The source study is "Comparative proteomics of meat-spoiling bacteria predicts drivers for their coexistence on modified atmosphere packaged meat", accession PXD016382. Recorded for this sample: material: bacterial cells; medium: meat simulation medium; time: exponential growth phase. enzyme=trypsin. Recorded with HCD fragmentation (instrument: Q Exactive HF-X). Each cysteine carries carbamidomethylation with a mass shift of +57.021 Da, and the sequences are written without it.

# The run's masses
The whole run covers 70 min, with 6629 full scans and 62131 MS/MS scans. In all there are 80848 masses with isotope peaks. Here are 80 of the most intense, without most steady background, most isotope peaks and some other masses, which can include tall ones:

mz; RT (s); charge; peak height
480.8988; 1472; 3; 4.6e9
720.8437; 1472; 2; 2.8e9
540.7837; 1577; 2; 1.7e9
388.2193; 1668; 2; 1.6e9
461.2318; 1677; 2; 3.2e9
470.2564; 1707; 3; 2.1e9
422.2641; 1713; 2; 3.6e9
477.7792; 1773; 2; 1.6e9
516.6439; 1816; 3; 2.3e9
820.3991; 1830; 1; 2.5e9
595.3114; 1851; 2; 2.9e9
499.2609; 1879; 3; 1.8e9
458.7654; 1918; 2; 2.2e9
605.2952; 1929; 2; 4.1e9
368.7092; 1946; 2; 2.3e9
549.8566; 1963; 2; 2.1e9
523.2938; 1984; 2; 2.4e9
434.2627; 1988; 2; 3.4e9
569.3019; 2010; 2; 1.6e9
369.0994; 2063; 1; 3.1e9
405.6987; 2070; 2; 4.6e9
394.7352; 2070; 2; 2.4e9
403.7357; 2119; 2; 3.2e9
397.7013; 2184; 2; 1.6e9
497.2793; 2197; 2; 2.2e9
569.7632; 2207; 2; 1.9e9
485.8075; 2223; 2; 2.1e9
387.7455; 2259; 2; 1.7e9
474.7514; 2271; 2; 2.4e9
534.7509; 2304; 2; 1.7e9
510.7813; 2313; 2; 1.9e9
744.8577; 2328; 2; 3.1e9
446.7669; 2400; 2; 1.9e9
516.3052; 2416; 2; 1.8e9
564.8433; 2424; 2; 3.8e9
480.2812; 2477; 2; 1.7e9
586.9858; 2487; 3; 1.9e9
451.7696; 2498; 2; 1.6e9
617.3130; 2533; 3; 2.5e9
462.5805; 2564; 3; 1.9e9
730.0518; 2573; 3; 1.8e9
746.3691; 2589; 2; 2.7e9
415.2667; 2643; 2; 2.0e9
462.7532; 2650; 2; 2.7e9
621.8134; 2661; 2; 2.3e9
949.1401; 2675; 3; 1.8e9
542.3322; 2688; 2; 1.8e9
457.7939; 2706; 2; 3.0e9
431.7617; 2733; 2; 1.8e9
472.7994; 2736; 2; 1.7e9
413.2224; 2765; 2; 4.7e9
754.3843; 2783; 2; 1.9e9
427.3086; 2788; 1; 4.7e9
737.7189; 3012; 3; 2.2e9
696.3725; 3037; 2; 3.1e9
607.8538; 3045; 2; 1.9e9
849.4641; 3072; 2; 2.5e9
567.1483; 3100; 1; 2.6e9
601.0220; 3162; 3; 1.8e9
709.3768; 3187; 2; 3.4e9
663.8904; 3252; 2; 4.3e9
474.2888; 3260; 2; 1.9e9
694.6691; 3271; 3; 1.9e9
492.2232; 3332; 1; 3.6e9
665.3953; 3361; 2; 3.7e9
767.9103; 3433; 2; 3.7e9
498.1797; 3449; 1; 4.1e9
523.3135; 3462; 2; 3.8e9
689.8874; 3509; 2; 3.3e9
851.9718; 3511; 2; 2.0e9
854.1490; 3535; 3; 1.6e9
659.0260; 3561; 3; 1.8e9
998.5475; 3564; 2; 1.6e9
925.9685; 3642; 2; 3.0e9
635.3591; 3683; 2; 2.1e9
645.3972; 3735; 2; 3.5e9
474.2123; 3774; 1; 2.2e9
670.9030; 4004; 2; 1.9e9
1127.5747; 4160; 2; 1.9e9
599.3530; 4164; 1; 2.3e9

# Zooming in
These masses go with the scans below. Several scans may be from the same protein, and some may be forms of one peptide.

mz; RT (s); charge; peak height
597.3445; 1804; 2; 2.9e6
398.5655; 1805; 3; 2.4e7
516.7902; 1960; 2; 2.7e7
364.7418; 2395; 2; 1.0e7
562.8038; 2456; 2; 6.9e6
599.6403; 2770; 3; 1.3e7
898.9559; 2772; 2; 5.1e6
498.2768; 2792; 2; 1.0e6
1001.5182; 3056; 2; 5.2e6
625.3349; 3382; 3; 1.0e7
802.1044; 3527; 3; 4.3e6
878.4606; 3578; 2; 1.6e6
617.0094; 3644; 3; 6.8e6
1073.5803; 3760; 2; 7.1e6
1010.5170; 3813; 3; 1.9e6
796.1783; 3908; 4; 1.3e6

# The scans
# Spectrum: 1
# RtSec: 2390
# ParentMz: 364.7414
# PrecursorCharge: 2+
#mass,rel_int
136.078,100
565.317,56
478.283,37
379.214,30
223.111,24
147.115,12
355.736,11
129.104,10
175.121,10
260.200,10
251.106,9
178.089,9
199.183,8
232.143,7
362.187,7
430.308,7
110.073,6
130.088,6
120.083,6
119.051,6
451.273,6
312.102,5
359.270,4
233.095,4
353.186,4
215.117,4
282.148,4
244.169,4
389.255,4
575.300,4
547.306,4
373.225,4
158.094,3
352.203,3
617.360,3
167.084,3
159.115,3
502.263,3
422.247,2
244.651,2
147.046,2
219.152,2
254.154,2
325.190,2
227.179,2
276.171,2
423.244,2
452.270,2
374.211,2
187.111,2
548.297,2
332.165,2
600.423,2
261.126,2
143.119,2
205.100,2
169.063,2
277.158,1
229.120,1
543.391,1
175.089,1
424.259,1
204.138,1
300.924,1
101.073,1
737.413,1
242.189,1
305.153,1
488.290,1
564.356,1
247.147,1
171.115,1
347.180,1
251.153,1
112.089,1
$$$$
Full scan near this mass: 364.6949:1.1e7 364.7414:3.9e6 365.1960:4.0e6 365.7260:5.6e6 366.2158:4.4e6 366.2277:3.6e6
Peptide: QGLAVLK (confidence 99%)
Labelled peaks: 147.115 -> y1; 355.736 -> precursor-H2O^2; 129.104 -> y1-H2O; 260.200 -> y2; 430.308 -> y4; 130.088 -> y1-NH3; 451.273 -> b5-H2O; 359.270 -> y3; 353.186 -> b4-NH3; 282.148 -> b3-NH3; 158.094 -> a2; 352.203 -> b4-H2O; 169.063 -> b2-NH3; 543.391 -> y5; 101.073 -> a1; 242.189 -> y2-H2O; 564.356 -> b6-H2O

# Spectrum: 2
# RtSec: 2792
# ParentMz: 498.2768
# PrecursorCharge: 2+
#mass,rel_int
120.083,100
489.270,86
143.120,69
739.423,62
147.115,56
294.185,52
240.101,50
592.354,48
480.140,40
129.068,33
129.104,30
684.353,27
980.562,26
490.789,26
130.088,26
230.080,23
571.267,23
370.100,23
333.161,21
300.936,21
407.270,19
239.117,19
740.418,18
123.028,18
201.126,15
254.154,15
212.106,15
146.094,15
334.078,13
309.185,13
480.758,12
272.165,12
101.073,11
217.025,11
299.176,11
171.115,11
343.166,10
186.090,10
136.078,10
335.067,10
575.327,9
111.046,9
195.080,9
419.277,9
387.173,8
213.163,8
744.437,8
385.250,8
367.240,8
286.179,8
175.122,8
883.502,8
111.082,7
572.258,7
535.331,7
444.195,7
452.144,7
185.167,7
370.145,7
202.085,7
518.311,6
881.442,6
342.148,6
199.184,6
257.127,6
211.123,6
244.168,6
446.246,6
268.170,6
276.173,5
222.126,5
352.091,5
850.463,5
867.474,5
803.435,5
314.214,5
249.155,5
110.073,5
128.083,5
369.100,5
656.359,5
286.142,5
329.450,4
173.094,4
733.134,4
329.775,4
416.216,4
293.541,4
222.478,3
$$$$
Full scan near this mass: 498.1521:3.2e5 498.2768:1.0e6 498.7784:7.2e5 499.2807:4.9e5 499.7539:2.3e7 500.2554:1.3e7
Peptide: QQFGQLFK (confidence 99%)
Labelled peaks: 120.083 -> imm. F; 489.270 -> precursor-H2O^2; 739.423 -> y6; 147.115 -> y1; 294.185 -> y2; 240.101 -> b2-NH3; 592.354 -> y5; 129.104 -> y1-H2O; 684.353 -> b6-H2O; 130.088 -> y1-NH3; 571.267 -> b5-H2O; 333.161 -> internal-QFG; 407.270 -> y3; 239.117 -> b2-H2O; 101.073 -> a1; 299.176 -> internal-GQL; 186.090 -> internal-GQ; 575.327 -> y5-NH3; 387.173 -> b3-NH3; 572.258 -> b5-NH3; 535.331 -> y4; 444.195 -> b4-NH3; 518.311 -> y4-NH3; 257.127 -> b2; 446.246 -> internal-FGQL; 268.170 -> y4^2; 276.173 -> y2-H2O; 850.463 -> y7-NH3; 867.474 -> y7

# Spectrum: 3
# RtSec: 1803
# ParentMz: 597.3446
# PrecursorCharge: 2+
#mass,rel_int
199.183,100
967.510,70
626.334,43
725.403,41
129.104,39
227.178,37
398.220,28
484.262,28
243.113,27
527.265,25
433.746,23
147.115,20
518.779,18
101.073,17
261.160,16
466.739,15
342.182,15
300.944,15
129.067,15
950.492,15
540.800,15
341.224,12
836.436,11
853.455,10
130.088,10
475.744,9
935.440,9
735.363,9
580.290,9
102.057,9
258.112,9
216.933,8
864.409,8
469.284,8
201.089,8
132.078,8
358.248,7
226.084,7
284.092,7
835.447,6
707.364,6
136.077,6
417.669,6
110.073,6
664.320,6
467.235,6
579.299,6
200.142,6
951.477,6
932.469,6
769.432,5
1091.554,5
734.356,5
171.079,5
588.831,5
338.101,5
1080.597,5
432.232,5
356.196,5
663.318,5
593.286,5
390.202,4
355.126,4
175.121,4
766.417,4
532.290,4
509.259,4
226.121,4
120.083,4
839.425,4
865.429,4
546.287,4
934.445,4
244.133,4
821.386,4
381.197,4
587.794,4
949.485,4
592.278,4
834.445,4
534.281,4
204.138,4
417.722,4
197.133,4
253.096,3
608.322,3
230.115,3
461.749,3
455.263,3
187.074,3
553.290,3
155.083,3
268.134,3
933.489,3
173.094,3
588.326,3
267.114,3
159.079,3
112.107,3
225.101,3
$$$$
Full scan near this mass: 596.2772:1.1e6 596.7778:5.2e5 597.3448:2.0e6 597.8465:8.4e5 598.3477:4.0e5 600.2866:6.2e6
Peptide: LINQVVEHNK (confidence 99%)
Labelled peaks: 199.183 -> a2; 967.510 -> y8; 626.334 -> y5; 725.403 -> y6; 129.104 -> y1-H2O; 227.178 -> b2; 398.220 -> y3; 484.262 -> y8^2; 243.113 -> internal-NQ; 527.265 -> y4; 147.115 -> y1; 101.073 -> imm. Q; 261.160 -> y2; 342.182 -> internal-NQV; 540.800 -> y9^2; 341.224 -> b3; 836.436 -> y7-NH3; 130.088 -> y1-NH3; 475.744 -> y8-NH3^2; 102.057 -> imm. E; 469.284 -> b4; 835.447 -> y7-H2O; 110.073 -> imm. H; 588.831 -> precursor-NH3^2; 1080.597 -> y9; 356.196 -> internal-INQ; 532.290 -> y9-NH3^2; 509.259 -> y4-H2O; 244.133 -> y2-NH3; 381.197 -> y3-NH3; 608.322 -> y5-H2O; 267.114 -> internal-EH

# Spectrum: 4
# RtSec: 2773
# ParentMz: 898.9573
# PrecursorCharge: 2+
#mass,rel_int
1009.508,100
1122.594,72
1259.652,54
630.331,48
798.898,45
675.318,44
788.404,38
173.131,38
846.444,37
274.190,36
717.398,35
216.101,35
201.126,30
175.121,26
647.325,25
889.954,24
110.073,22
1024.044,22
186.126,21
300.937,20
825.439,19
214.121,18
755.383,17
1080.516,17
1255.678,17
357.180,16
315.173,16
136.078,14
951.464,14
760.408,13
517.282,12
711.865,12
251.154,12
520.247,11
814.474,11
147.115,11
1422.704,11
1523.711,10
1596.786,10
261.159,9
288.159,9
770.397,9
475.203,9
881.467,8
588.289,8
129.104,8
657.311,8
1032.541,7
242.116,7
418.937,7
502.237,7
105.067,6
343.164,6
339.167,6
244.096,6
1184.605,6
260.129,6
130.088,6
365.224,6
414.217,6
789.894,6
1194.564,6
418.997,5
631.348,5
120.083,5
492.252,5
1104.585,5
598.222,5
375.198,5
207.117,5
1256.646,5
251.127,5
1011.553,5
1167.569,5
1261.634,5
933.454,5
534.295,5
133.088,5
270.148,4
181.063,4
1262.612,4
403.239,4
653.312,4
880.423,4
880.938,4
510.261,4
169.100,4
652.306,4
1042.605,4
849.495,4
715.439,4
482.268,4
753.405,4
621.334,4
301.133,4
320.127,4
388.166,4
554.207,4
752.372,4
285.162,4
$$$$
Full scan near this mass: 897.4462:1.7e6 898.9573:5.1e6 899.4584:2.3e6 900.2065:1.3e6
Peptide: SISSYHLYESINEVR (confidence 99%)
Labelled peaks: 1009.508 -> y8; 1122.594 -> y9; 1259.652 -> y10; 630.331 -> y10^2; 798.898 -> y13^2; 675.318 -> b6; 788.404 -> b7; 173.131 -> a2; 846.444 -> y7; 274.190 -> y2; 717.398 -> y6; 216.101 -> internal-NE-CO; 201.126 -> b2; 175.121 -> y1; 647.325 -> a6; 889.954 -> precursor-H2O^2; 110.073 -> imm. H; 755.383 -> y12^2; 1080.516 -> b9; 357.180 -> b4-H2O; 315.173 -> internal-SIN; 136.078 -> imm. Y; 951.464 -> b8; 760.408 -> a7; 517.282 -> y4; 711.865 -> y11^2; 251.154 -> internal-HL; 520.247 -> b5-H2O; 1523.711 -> b13; 1596.786 -> y13; 288.159 -> b3; 770.397 -> b7-H2O; 475.203 -> internal-SSYH; 657.311 -> b6-H2O; 343.164 -> internal-NEV; 244.096 -> internal-NE; 414.217 -> internal-YHL; 789.894 -> y13-H2O^2; 1104.585 -> y9-H2O; 933.454 -> b8-H2O; 270.148 -> b3-H2O; 1262.612 -> b11-H2O; 403.239 -> y3; 301.133 -> internal-YH; 388.166 -> internal-SYH

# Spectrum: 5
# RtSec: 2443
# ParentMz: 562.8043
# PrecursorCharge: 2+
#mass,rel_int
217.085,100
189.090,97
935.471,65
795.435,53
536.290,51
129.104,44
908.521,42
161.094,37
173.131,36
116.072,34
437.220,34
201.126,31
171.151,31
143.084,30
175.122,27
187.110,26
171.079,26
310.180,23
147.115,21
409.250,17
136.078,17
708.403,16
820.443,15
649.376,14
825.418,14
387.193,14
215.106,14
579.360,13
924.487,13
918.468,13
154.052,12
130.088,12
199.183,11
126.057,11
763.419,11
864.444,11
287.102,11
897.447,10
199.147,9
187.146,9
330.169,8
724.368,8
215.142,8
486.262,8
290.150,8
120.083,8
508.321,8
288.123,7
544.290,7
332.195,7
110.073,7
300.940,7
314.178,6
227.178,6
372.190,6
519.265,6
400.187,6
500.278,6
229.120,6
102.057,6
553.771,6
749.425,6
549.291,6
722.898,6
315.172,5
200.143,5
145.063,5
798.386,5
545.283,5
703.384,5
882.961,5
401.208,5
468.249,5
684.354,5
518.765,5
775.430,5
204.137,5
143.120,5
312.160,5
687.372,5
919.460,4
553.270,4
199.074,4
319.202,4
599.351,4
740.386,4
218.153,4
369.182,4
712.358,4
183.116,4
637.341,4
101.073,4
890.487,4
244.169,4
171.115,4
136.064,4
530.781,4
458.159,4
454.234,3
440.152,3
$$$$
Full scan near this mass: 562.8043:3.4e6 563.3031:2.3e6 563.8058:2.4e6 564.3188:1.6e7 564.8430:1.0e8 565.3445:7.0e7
Peptide: SELSEAVVYK (confidence 99%)
Labelled peaks: 217.085 -> b2; 189.090 -> a2; 795.435 -> y7; 129.104 -> y1-H2O; 908.521 -> y8; 310.180 -> y2; 147.115 -> y1; 409.250 -> y3; 136.078 -> imm. Y; 708.403 -> y6; 387.193 -> internal-SEAV; 579.360 -> y5; 130.088 -> y1-NH3; 330.169 -> b3; 508.321 -> y4; 288.123 -> internal-SEA; 102.057 -> imm. E; 401.208 -> internal-LSEA; 312.160 -> b3-H2O; 199.074 -> b2-H2O

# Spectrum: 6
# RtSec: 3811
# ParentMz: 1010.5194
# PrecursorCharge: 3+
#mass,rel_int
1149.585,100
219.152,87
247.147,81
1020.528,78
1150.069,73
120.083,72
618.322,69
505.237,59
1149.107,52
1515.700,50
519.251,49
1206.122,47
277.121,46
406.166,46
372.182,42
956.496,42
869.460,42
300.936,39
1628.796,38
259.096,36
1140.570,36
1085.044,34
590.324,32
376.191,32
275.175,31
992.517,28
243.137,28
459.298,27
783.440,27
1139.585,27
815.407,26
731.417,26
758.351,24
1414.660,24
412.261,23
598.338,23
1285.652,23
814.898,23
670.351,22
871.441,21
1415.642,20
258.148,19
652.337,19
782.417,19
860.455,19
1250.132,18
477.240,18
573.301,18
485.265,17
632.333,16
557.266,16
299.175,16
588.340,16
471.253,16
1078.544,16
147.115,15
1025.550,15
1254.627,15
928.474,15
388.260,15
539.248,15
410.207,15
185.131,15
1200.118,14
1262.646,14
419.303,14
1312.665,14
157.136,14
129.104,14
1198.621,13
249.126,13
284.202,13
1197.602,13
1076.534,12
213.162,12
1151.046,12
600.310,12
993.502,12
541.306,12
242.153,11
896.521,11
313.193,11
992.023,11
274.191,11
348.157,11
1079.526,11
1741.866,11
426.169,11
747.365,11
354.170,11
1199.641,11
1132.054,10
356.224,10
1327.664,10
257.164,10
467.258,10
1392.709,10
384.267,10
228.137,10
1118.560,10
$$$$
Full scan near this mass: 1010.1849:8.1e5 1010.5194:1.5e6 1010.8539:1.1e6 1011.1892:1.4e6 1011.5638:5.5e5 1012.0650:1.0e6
Peptide: VFEELIEEGAGLILTCDNGVSGHEAIQK at M+1 (confidence 99%)
Labelled peaks: 1149.585 -> y22^2; 219.152 -> a2; 247.147 -> b2; 1020.528 -> y20^2; 120.083 -> imm. F; 618.322 -> b5; 505.237 -> b4; 1515.700 -> y14; 519.251 -> internal-FEEL; 1206.122 -> y23^2; 277.121 -> internal-FE; 406.166 -> internal-FEE; 372.182 -> internal-EEL; 956.496 -> y18^2; 869.460 -> y8; 1628.796 -> y15; 259.096 -> internal-EE; 1140.570 -> y22-H2O^2; 1085.044 -> y21^2; 590.324 -> a5; 376.191 -> b3; 275.175 -> y2; 992.517 -> y19^2 13C; 243.137 -> internal-EL; 459.298 -> y4; 1139.585 -> y11; 731.417 -> b6; 758.351 -> y14^2; 1414.660 -> y13; 814.898 -> y15^2; 871.441 -> y16^2; 258.148 -> y2-NH3; 782.417 -> y7; 860.455 -> b7; 477.240 -> a4; 485.265 -> internal-EELI; 299.175 -> internal-GAGL; 588.340 -> y5; 147.115 -> y1; 1025.550 -> y10; 1254.627 -> y12; 388.260 -> y3; 185.131 -> internal-AI; 1262.646 -> y24^2; 157.136 -> internal-AI-CO; 129.104 -> y1-H2O; 249.126 -> internal-FE-CO; 284.202 -> internal-GLI; 1197.602 -> y23-NH3^2; 1076.534 -> y21-NH3^2; 600.310 -> b5-H2O; 242.153 -> internal-IQ; 313.193 -> internal-AIQ; 992.023 -> y19^2; 1741.866 -> y16; 354.170 -> internal-EEL-H2O; 356.224 -> internal-ELI; 257.164 -> y2-H2O

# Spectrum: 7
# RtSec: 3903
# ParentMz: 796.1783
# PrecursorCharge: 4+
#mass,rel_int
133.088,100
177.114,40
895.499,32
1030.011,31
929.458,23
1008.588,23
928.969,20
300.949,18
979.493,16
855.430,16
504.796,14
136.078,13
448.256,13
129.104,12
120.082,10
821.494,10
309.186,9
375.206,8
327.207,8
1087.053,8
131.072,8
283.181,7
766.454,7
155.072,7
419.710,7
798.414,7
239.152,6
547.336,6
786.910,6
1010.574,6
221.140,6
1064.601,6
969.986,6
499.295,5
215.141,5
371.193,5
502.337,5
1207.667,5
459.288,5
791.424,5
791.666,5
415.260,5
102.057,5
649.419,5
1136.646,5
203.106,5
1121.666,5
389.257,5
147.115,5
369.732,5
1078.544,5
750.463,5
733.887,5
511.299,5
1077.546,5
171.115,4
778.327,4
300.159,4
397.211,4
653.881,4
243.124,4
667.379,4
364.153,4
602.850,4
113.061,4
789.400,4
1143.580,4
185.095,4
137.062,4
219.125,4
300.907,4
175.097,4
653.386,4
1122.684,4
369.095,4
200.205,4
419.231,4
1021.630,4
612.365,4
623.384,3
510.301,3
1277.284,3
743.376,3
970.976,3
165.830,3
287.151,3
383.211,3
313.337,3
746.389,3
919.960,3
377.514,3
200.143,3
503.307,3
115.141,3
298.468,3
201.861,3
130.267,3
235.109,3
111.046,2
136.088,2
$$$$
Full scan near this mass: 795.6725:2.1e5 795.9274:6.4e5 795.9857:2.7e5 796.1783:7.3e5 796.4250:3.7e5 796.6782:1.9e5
Peptide: LGEAKPAVELLTTFDEEEADSLATFINKK at M+2 (confidence 99%)
Labelled peaks: 895.499 -> b9; 1030.011 -> y18^2; 1008.588 -> b10; 928.969 -> y16^2; 979.493 -> y17^2; 855.430 -> y15^2; 504.796 -> b10^2; 448.256 -> b9^2; 129.104 -> y1-H2O; 120.082 -> imm. F; 821.494 -> y7; 375.206 -> internal-FIN; 766.454 -> b8; 499.295 -> b5; 371.193 -> b4; 502.337 -> y4; 1207.667 -> y11; 459.288 -> y8-NH3^2; 791.424 -> precursor-NH3^4; 102.057 -> imm. E; 649.419 -> y5; 1136.646 -> y10; 1121.666 -> b11; 389.257 -> y3; 147.115 -> y1; 750.463 -> y6; 1077.546 -> y19-H2O^2; 171.115 -> b2; 300.159 -> b3; 397.211 -> internal-PAVE; 653.881 -> b13-NH3^2; 667.379 -> b7; 364.153 -> internal-TFD; 602.850 -> b12-H2O^2; 789.400 -> y14-NH3^2; 653.386 -> b13-H2O^2; 1021.630 -> y9; 623.384 -> internal-PAVELL; 510.301 -> internal-PAVEL; 970.976 -> y17-NH3^2; 919.960 -> y16-H2O^2; 503.307 -> internal-FINK

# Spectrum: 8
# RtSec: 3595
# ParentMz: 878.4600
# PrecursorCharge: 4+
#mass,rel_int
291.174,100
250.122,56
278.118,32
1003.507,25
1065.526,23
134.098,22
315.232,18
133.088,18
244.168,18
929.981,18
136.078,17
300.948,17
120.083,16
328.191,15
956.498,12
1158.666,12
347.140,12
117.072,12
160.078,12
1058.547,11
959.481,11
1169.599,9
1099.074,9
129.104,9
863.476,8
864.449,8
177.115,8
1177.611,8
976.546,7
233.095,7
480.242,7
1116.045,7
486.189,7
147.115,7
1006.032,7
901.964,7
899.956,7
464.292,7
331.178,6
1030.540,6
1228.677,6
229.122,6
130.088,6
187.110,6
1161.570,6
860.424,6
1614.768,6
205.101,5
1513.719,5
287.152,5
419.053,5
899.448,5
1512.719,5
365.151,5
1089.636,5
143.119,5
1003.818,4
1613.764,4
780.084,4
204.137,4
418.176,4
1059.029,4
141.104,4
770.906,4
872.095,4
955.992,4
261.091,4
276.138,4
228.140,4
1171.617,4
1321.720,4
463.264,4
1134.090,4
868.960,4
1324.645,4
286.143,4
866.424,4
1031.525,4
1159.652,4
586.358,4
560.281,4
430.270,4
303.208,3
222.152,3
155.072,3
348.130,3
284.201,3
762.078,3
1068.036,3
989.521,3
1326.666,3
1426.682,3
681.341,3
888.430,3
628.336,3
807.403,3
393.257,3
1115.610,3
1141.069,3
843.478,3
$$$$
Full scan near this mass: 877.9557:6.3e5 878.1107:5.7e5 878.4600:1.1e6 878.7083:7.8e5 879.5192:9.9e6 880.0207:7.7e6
Peptide: AVDKETSLDVIGFQFGPVADEMNKDAEVSLVGK at M+2 (confidence 90%)
Labelled peaks: 1003.507 -> y19^2; 929.981 -> y18^2; 120.083 -> imm. F; 1058.547 -> b10; 959.481 -> b9; 1169.599 -> y22^2; 129.104 -> y1-H2O; 480.242 -> b9^2; 147.115 -> y1; 1228.677 -> b12; 130.088 -> y1-NH3; 187.110 -> y2-NH3; 143.119 -> a2; 204.137 -> y2; 1059.029 -> y20-NH3^2; 1171.617 -> b11; 1324.645 -> y25-NH3^2; 286.143 -> b3; 1159.652 -> y11; 303.208 -> y3; 989.521 -> y28^3; 1141.069 -> y21^2

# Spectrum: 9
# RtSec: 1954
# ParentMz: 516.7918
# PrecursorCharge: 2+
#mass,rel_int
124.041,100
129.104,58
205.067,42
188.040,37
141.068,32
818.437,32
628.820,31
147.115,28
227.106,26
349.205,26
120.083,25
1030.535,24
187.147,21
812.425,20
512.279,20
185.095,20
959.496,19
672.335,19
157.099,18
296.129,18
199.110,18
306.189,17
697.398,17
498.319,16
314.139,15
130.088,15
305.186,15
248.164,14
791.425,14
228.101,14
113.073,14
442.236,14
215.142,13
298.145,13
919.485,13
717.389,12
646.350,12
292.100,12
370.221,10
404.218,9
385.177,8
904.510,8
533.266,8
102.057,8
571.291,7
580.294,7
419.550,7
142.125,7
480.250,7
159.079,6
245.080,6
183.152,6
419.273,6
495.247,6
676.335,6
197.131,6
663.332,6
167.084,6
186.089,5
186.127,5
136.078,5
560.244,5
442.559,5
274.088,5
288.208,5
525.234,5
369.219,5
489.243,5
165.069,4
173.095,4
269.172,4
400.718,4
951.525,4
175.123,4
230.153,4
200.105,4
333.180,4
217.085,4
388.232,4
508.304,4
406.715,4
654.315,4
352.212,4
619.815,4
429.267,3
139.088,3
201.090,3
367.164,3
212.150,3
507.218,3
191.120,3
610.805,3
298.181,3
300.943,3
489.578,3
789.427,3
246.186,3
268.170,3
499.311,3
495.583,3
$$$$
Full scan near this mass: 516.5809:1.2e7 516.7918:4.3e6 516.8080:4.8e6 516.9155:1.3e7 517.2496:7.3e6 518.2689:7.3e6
Peptide: ITTAIEAGEK (confidence 99%)
Labelled peaks: 129.104 -> y1-H2O; 818.437 -> y8; 147.115 -> y1; 187.147 -> a2; 130.088 -> y1-NH3; 215.142 -> b2; 919.485 -> y9; 717.389 -> y7; 646.350 -> y6; 404.218 -> y4; 533.266 -> y5; 102.057 -> imm. E; 197.131 -> b2-H2O; 369.219 -> b4-H2O; 400.718 -> y8-H2O^2; 333.180 -> y3; 298.181 -> b3-H2O
Another precursor seems to contribute: GM[Oxidation]SPEAFDGKYTTK, charge 3, m/z 516.58; its peaks: 205.067 -> b2; 248.164 -> y2; 292.100 -> b3; 512.279 -> y4; 697.398 -> y6; 812.425 -> y7; 959.496 -> y8; 1030.535 -> y9

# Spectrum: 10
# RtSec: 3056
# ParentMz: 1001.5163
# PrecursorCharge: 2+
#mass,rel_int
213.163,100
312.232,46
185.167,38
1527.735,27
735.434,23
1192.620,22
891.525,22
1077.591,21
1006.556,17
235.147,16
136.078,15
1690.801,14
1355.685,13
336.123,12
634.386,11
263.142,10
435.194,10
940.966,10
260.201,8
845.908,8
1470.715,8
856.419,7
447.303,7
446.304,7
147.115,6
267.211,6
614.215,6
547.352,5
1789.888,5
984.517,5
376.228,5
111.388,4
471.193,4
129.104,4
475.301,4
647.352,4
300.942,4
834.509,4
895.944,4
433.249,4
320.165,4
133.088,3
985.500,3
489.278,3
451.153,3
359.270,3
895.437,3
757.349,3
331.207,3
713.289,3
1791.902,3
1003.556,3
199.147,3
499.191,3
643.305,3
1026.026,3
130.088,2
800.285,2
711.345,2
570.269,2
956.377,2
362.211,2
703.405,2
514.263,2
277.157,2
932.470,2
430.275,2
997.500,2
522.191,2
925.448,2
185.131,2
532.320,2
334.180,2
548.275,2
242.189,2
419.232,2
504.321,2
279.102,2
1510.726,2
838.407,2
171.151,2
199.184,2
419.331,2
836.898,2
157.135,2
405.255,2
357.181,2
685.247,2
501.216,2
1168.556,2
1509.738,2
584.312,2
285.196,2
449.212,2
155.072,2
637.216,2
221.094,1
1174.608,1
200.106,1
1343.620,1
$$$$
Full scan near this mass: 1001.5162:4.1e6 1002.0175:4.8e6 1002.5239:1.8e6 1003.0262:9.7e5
Peptide: IVVYGDYDADGVTSTSVLK (confidence 99%)
Labelled peaks: 213.163 -> b2; 312.232 -> b3; 185.167 -> a2; 1527.735 -> y15; 735.434 -> y7; 1192.620 -> y12; 891.525 -> y9; 1077.591 -> y11; 1006.556 -> y10; 235.147 -> internal-VY-CO; 136.078 -> imm. Y; 1690.801 -> y16; 1355.685 -> y13; 336.123 -> internal-YGD; 634.386 -> y6; 263.142 -> internal-VY; 435.194 -> internal-VYGD; 260.201 -> y2; 845.908 -> y16^2; 1470.715 -> y14; 447.303 -> a4; 446.304 -> y4; 147.115 -> y1; 547.352 -> y5; 1789.888 -> y17; 129.104 -> y1-H2O; 475.301 -> b4; 647.352 -> b6; 834.509 -> y8; 895.944 -> y17^2 13C; 320.165 -> internal-VYG; 451.153 -> internal-GDYD; 359.270 -> y3; 895.437 -> y17^2; 199.147 -> internal-VV; 499.191 -> internal-YGDY; 130.088 -> y1-NH3; 362.211 -> internal-VVY; 925.448 -> b8; 532.320 -> b5; 242.189 -> y2-H2O; 419.232 -> internal-VVYG; 504.321 -> a5; 279.102 -> internal-DY; 171.151 -> internal-VV-CO; 836.898 -> y16-H2O^2; 1509.738 -> y15-H2O; 221.094 -> internal-YG; 1174.608 -> y12-H2O

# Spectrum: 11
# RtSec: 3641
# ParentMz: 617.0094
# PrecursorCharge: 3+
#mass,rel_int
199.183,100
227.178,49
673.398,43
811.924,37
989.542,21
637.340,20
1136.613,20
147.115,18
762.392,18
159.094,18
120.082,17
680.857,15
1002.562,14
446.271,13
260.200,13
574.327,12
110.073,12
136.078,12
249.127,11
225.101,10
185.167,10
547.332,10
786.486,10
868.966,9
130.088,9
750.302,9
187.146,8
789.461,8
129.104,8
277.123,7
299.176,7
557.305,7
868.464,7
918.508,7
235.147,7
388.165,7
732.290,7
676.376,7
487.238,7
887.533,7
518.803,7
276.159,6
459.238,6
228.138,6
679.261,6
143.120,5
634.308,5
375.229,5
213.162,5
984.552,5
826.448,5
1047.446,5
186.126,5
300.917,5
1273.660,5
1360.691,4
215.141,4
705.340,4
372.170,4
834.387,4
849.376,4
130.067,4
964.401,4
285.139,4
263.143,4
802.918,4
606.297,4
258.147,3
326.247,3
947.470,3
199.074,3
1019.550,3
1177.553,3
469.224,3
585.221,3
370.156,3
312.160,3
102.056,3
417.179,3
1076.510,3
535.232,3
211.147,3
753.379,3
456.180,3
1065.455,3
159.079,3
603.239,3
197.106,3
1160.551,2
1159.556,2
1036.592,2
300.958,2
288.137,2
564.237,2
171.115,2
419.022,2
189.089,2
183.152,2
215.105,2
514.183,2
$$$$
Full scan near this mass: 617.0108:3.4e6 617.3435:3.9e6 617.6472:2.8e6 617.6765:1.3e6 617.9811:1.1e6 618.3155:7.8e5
Peptide: LLVYSHFAELETWLK (confidence 99%)
Labelled peaks: 199.183 -> a2; 227.178 -> b2; 811.924 -> y13^2; 989.542 -> y8; 637.340 -> y10^2; 1136.613 -> y9; 147.115 -> y1; 762.392 -> y12^2; 159.094 -> imm. W; 120.082 -> imm. F; 680.857 -> y11^2; 260.200 -> y2; 110.073 -> imm. H; 136.078 -> imm. Y; 225.101 -> internal-SH; 185.167 -> internal-LV-CO; 547.332 -> y4; 868.966 -> y14^2 13C; 130.088 -> y1-NH3; 789.461 -> y6; 129.104 -> y1-H2O; 868.464 -> y14^2; 918.508 -> y7; 235.147 -> internal-VY-CO; 388.165 -> internal-YSH; 676.376 -> y5; 487.238 -> internal-VYSH; 213.162 -> internal-LV; 372.170 -> internal-SHF; 285.139 -> internal-HF; 263.143 -> internal-VY; 802.918 -> y13-H2O^2; 326.247 -> b3; 370.156 -> internal-YSH-H2O; 102.056 -> imm. E; 753.379 -> y12-H2O^2; 197.106 -> internal-SH-CO; 288.137 -> internal-TW

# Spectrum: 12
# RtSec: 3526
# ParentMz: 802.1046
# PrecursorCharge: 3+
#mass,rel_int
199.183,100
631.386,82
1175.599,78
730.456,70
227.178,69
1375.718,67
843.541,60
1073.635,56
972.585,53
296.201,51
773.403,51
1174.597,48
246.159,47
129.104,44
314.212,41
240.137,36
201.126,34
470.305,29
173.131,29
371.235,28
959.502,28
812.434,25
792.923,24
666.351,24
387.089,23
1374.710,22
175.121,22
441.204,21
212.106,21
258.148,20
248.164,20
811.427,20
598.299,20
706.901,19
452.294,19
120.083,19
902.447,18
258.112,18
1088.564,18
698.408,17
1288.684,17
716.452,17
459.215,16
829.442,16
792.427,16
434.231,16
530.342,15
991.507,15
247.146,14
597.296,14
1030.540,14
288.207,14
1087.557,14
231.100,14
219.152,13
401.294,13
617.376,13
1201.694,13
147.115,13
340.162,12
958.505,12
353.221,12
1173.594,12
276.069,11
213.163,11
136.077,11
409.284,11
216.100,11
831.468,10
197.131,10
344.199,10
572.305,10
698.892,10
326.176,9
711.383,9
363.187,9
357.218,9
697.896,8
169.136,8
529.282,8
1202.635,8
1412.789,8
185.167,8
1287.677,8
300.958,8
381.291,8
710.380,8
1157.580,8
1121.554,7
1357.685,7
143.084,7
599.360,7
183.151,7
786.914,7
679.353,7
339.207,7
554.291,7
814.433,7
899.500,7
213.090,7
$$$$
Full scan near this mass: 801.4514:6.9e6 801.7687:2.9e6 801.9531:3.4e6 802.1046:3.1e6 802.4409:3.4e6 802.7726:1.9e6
Peptide: EKIVFVDCPNQTELVTEILR at M+1 (confidence 99%)
Labelled peaks: 631.386 -> y5; 730.456 -> y6; 843.541 -> y7; 1073.635 -> y9; 972.585 -> y8; 296.201 -> internal-LVT-H2O; 314.212 -> internal-LVT; 240.137 -> b2-H2O; 470.305 -> b4; 371.235 -> b3; 175.121 -> y1; 258.148 -> b2; 706.901 -> y12^2; 452.294 -> b4-H2O; 120.083 -> imm. F; 1088.564 -> b9; 530.342 -> y4; 991.507 -> b8; 288.207 -> y2; 401.294 -> y3; 617.376 -> b5; 1201.694 -> y10; 958.505 -> y16-H2O^2; 353.221 -> b3-H2O; 831.468 -> b7; 357.218 -> y6-NH3^2; 697.896 -> y12-H2O^2; 1412.789 -> y12; 599.360 -> b5-H2O; 786.914 -> y13^2

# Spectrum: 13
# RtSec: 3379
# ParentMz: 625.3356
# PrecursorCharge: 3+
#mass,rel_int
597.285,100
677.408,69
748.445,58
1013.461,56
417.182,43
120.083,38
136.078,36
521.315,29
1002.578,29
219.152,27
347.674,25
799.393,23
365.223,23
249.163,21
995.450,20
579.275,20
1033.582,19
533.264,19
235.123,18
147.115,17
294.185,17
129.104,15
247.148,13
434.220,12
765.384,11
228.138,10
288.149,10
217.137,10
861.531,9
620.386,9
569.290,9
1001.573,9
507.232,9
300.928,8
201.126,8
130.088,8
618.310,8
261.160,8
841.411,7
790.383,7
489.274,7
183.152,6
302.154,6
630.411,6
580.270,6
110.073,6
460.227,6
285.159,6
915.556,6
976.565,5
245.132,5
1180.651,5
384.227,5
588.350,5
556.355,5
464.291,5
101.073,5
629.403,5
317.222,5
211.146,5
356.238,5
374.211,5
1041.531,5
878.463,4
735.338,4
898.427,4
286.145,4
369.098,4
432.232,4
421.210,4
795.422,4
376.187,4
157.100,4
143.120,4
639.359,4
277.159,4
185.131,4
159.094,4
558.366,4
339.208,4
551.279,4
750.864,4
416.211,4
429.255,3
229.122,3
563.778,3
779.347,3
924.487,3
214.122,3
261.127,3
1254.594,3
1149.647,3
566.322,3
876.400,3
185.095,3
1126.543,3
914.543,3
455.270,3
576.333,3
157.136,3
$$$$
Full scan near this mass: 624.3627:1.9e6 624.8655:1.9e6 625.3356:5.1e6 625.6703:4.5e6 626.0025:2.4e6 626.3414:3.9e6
Peptide: HPAGAYPFGDLAGVGVAFK (confidence 99%)
Labelled peaks: 597.285 -> b6; 677.408 -> y7; 748.445 -> y8; 1013.461 -> b10; 417.182 -> internal-PFGD; 120.083 -> imm. F; 136.078 -> imm. Y; 521.315 -> y5; 347.674 -> b7^2; 365.223 -> y3; 995.450 -> b10-H2O; 579.275 -> b6-H2O; 1033.582 -> y11; 235.123 -> b2; 147.115 -> y1; 294.185 -> y2; 129.104 -> y1-H2O; 434.220 -> b5; 228.138 -> internal-AGV; 288.149 -> b3-H2O; 217.137 -> internal-PF-CO; 861.531 -> y9; 620.386 -> y6; 569.290 -> a6; 507.232 -> b10^2; 201.126 -> internal-DL-CO; 130.088 -> y1-NH3; 261.160 -> y5^2; 841.411 -> b8; 302.154 -> internal-PFG; 110.073 -> imm. H; 460.227 -> internal-PAGAY; 285.159 -> internal-AGVG; 976.565 -> y10; 245.132 -> internal-PF; 1180.651 -> y12; 464.291 -> y4; 898.427 -> b9; 286.145 -> internal-GDL; 421.210 -> b8^2; 157.100 -> internal-GV; 639.359 -> y13^2; 277.159 -> y2-NH3; 185.131 -> internal-LA; 339.208 -> y7^2; 416.211 -> b5-H2O; 229.122 -> internal-DL; 563.778 -> b11^2; 214.122 -> internal-GVG; 261.127 -> internal-YP; 1126.543 -> b11; 157.136 -> internal-LA-CO

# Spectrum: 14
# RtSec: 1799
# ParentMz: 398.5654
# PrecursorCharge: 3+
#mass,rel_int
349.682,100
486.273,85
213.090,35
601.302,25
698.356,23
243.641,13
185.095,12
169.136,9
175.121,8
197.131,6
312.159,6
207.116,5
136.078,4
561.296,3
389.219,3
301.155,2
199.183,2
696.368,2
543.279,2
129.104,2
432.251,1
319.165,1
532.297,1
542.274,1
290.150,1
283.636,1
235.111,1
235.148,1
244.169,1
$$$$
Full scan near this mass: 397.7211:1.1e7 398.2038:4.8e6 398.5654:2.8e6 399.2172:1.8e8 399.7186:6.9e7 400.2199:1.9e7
Peptide: LINQVVEHNK (confidence 60%) or LITHAPEKER (confidence 5%)
Different peptides fit this precursor.
Labelled peaks, assuming the first: 199.183 -> a2

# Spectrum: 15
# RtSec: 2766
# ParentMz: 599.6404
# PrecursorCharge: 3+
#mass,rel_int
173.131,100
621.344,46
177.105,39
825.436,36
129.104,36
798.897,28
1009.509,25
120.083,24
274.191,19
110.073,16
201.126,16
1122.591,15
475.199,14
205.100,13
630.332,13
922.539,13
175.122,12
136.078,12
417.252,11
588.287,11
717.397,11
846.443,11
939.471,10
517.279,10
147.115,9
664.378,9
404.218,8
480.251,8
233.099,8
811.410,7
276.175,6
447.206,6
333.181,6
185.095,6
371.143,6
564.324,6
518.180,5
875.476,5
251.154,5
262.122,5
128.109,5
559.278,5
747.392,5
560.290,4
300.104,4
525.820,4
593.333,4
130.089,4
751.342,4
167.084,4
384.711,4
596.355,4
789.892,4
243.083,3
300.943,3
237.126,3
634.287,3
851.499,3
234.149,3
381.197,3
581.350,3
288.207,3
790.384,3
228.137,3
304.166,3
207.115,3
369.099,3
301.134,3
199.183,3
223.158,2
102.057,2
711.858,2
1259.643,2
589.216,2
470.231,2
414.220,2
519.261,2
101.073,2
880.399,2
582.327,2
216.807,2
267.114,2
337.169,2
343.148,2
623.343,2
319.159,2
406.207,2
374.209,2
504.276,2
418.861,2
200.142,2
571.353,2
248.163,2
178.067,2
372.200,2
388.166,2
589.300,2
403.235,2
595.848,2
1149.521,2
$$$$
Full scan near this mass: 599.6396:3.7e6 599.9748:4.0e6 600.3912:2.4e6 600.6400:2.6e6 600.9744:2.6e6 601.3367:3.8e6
Same neutral mass as scan 4, at another charge and at about the same time. Shared peaks include that scan's y4, y6, y7, y8, y9, y10^2, y11^2 and y13^2.
Peptide: SISSYHLYESINEVR (confidence 99%)
Labelled peaks: 173.131 -> a2; 798.897 -> y13^2; 1009.509 -> y8; 274.191 -> y2; 110.073 -> imm. H; 201.126 -> b2; 1122.591 -> y9; 475.199 -> internal-SSYH; 630.332 -> y10^2; 175.122 -> y1; 136.078 -> imm. Y; 717.397 -> y6; 846.443 -> y7; 517.279 -> y4; 789.892 -> y13-H2O^2; 790.384 -> y13-NH3^2; 102.057 -> imm. E; 711.858 -> y11^2; 414.220 -> internal-YHL; 388.166 -> internal-SYH; 403.235 -> y3
Another precursor seems to contribute: EMGAM[Oxidation]ALFGEK, charge 2, m/z 600.28; its peaks: 147.115 -> y1; 333.181 -> y3; 480.251 -> y4; 593.333 -> y5; 664.378 -> y6; 811.410 -> y7; 939.471 -> y9

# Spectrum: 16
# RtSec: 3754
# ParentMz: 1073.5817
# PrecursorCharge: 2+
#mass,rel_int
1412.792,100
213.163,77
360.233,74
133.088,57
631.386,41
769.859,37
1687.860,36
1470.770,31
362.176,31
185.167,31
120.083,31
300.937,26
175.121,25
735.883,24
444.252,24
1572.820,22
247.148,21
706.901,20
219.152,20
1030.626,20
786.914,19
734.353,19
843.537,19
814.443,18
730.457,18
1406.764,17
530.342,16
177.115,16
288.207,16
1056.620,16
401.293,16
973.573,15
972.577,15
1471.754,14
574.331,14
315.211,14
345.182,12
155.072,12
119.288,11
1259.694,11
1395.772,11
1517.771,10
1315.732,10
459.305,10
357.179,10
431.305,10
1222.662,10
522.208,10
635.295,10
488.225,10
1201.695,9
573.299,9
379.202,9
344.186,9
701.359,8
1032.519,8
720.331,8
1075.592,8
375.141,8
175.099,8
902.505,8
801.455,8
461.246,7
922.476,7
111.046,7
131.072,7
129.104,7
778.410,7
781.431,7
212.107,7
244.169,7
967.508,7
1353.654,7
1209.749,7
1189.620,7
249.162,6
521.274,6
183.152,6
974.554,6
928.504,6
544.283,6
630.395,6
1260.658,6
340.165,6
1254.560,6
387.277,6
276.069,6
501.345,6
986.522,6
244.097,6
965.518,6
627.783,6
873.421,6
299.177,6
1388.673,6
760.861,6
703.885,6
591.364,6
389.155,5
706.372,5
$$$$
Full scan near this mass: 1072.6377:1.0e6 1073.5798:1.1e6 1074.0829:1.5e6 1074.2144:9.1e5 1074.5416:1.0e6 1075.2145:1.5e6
Peptide: IVFVDCPNQTELVTEILR (confidence 99%)
Labelled peaks: 1412.792 -> y12; 213.163 -> b2; 360.233 -> b3; 631.386 -> y5; 1687.860 -> y14; 362.176 -> internal-FVD; 185.167 -> a2; 120.083 -> imm. F; 175.121 -> y1; 1572.820 -> y13; 247.148 -> internal-VF; 706.901 -> y12^2; 219.152 -> internal-VF-CO; 786.914 -> y13^2; 843.537 -> y7; 730.457 -> y6; 530.342 -> y4; 288.207 -> y2; 401.293 -> y3; 973.573 -> y8 13C; 972.577 -> y8; 574.331 -> b5; 1395.772 -> y12-NH3; 1315.732 -> y11; 459.305 -> b4; 431.305 -> a4; 522.208 -> internal-FVDC; 1201.695 -> y10; 344.186 -> internal-TEL; 375.141 -> internal-VDC; 461.246 -> internal-VFVD; 778.410 -> y13-NH3^2; 212.107 -> internal-PN; 967.508 -> y16^2; 340.165 -> internal-PNQ; 276.069 -> internal-DC

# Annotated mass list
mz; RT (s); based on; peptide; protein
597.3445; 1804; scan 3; LINQVVEHNK; recJ
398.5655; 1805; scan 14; LINQVVEHNK (uncertain); recJ, if the peptide is right
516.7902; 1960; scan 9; ITTAIEAGEK; recJ
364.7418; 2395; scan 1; QGLAVLK; recJ
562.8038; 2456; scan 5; SELSEAVVYK; recJ
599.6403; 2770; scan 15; SISSYHLYESINEVR; recJ
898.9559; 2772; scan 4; SISSYHLYESINEVR; recJ
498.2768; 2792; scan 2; QQFGQLFK; recJ
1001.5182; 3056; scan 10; IVVYGDYDADGVTSTSVLK; recJ
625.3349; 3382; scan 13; HPAGAYPFGDLAGVGVAFK; recJ
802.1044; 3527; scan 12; EKIVFVDCPNQTELVTEILR at M+1; recJ
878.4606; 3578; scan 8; AVDKETSLDVIGFQFGPVADEMNKDAEVSLVGK at M+2; recJ
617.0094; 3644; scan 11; LLVYSHFAELETWLK; recJ
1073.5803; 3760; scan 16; IVFVDCPNQTELVTEILR; recJ
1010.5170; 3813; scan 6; VFEELIEEGAGLILTCDNGVSGHEAIQK at M+1; recJ
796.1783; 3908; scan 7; LGEAKPAVELLTTFDEEEADSLATFINKK at M+2; recJ

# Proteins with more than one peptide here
- Scans 1, 2, 3, 4, 5, 6, 7, 8, 9, 10, 11, 12, 13, 15 and 16: 14 peptides of Single-stranded-DNA-specific exonuclease RecJ (recJ, A0AAW9JRD0). These scans cover residues 10-19, 75-103, 131-158, 189-207, 245-251, 291-319, 393-407, 511-543, 626-645, 671-678, 735-744 and 755-769 of its 776 residues. Scan 14 may belong here too.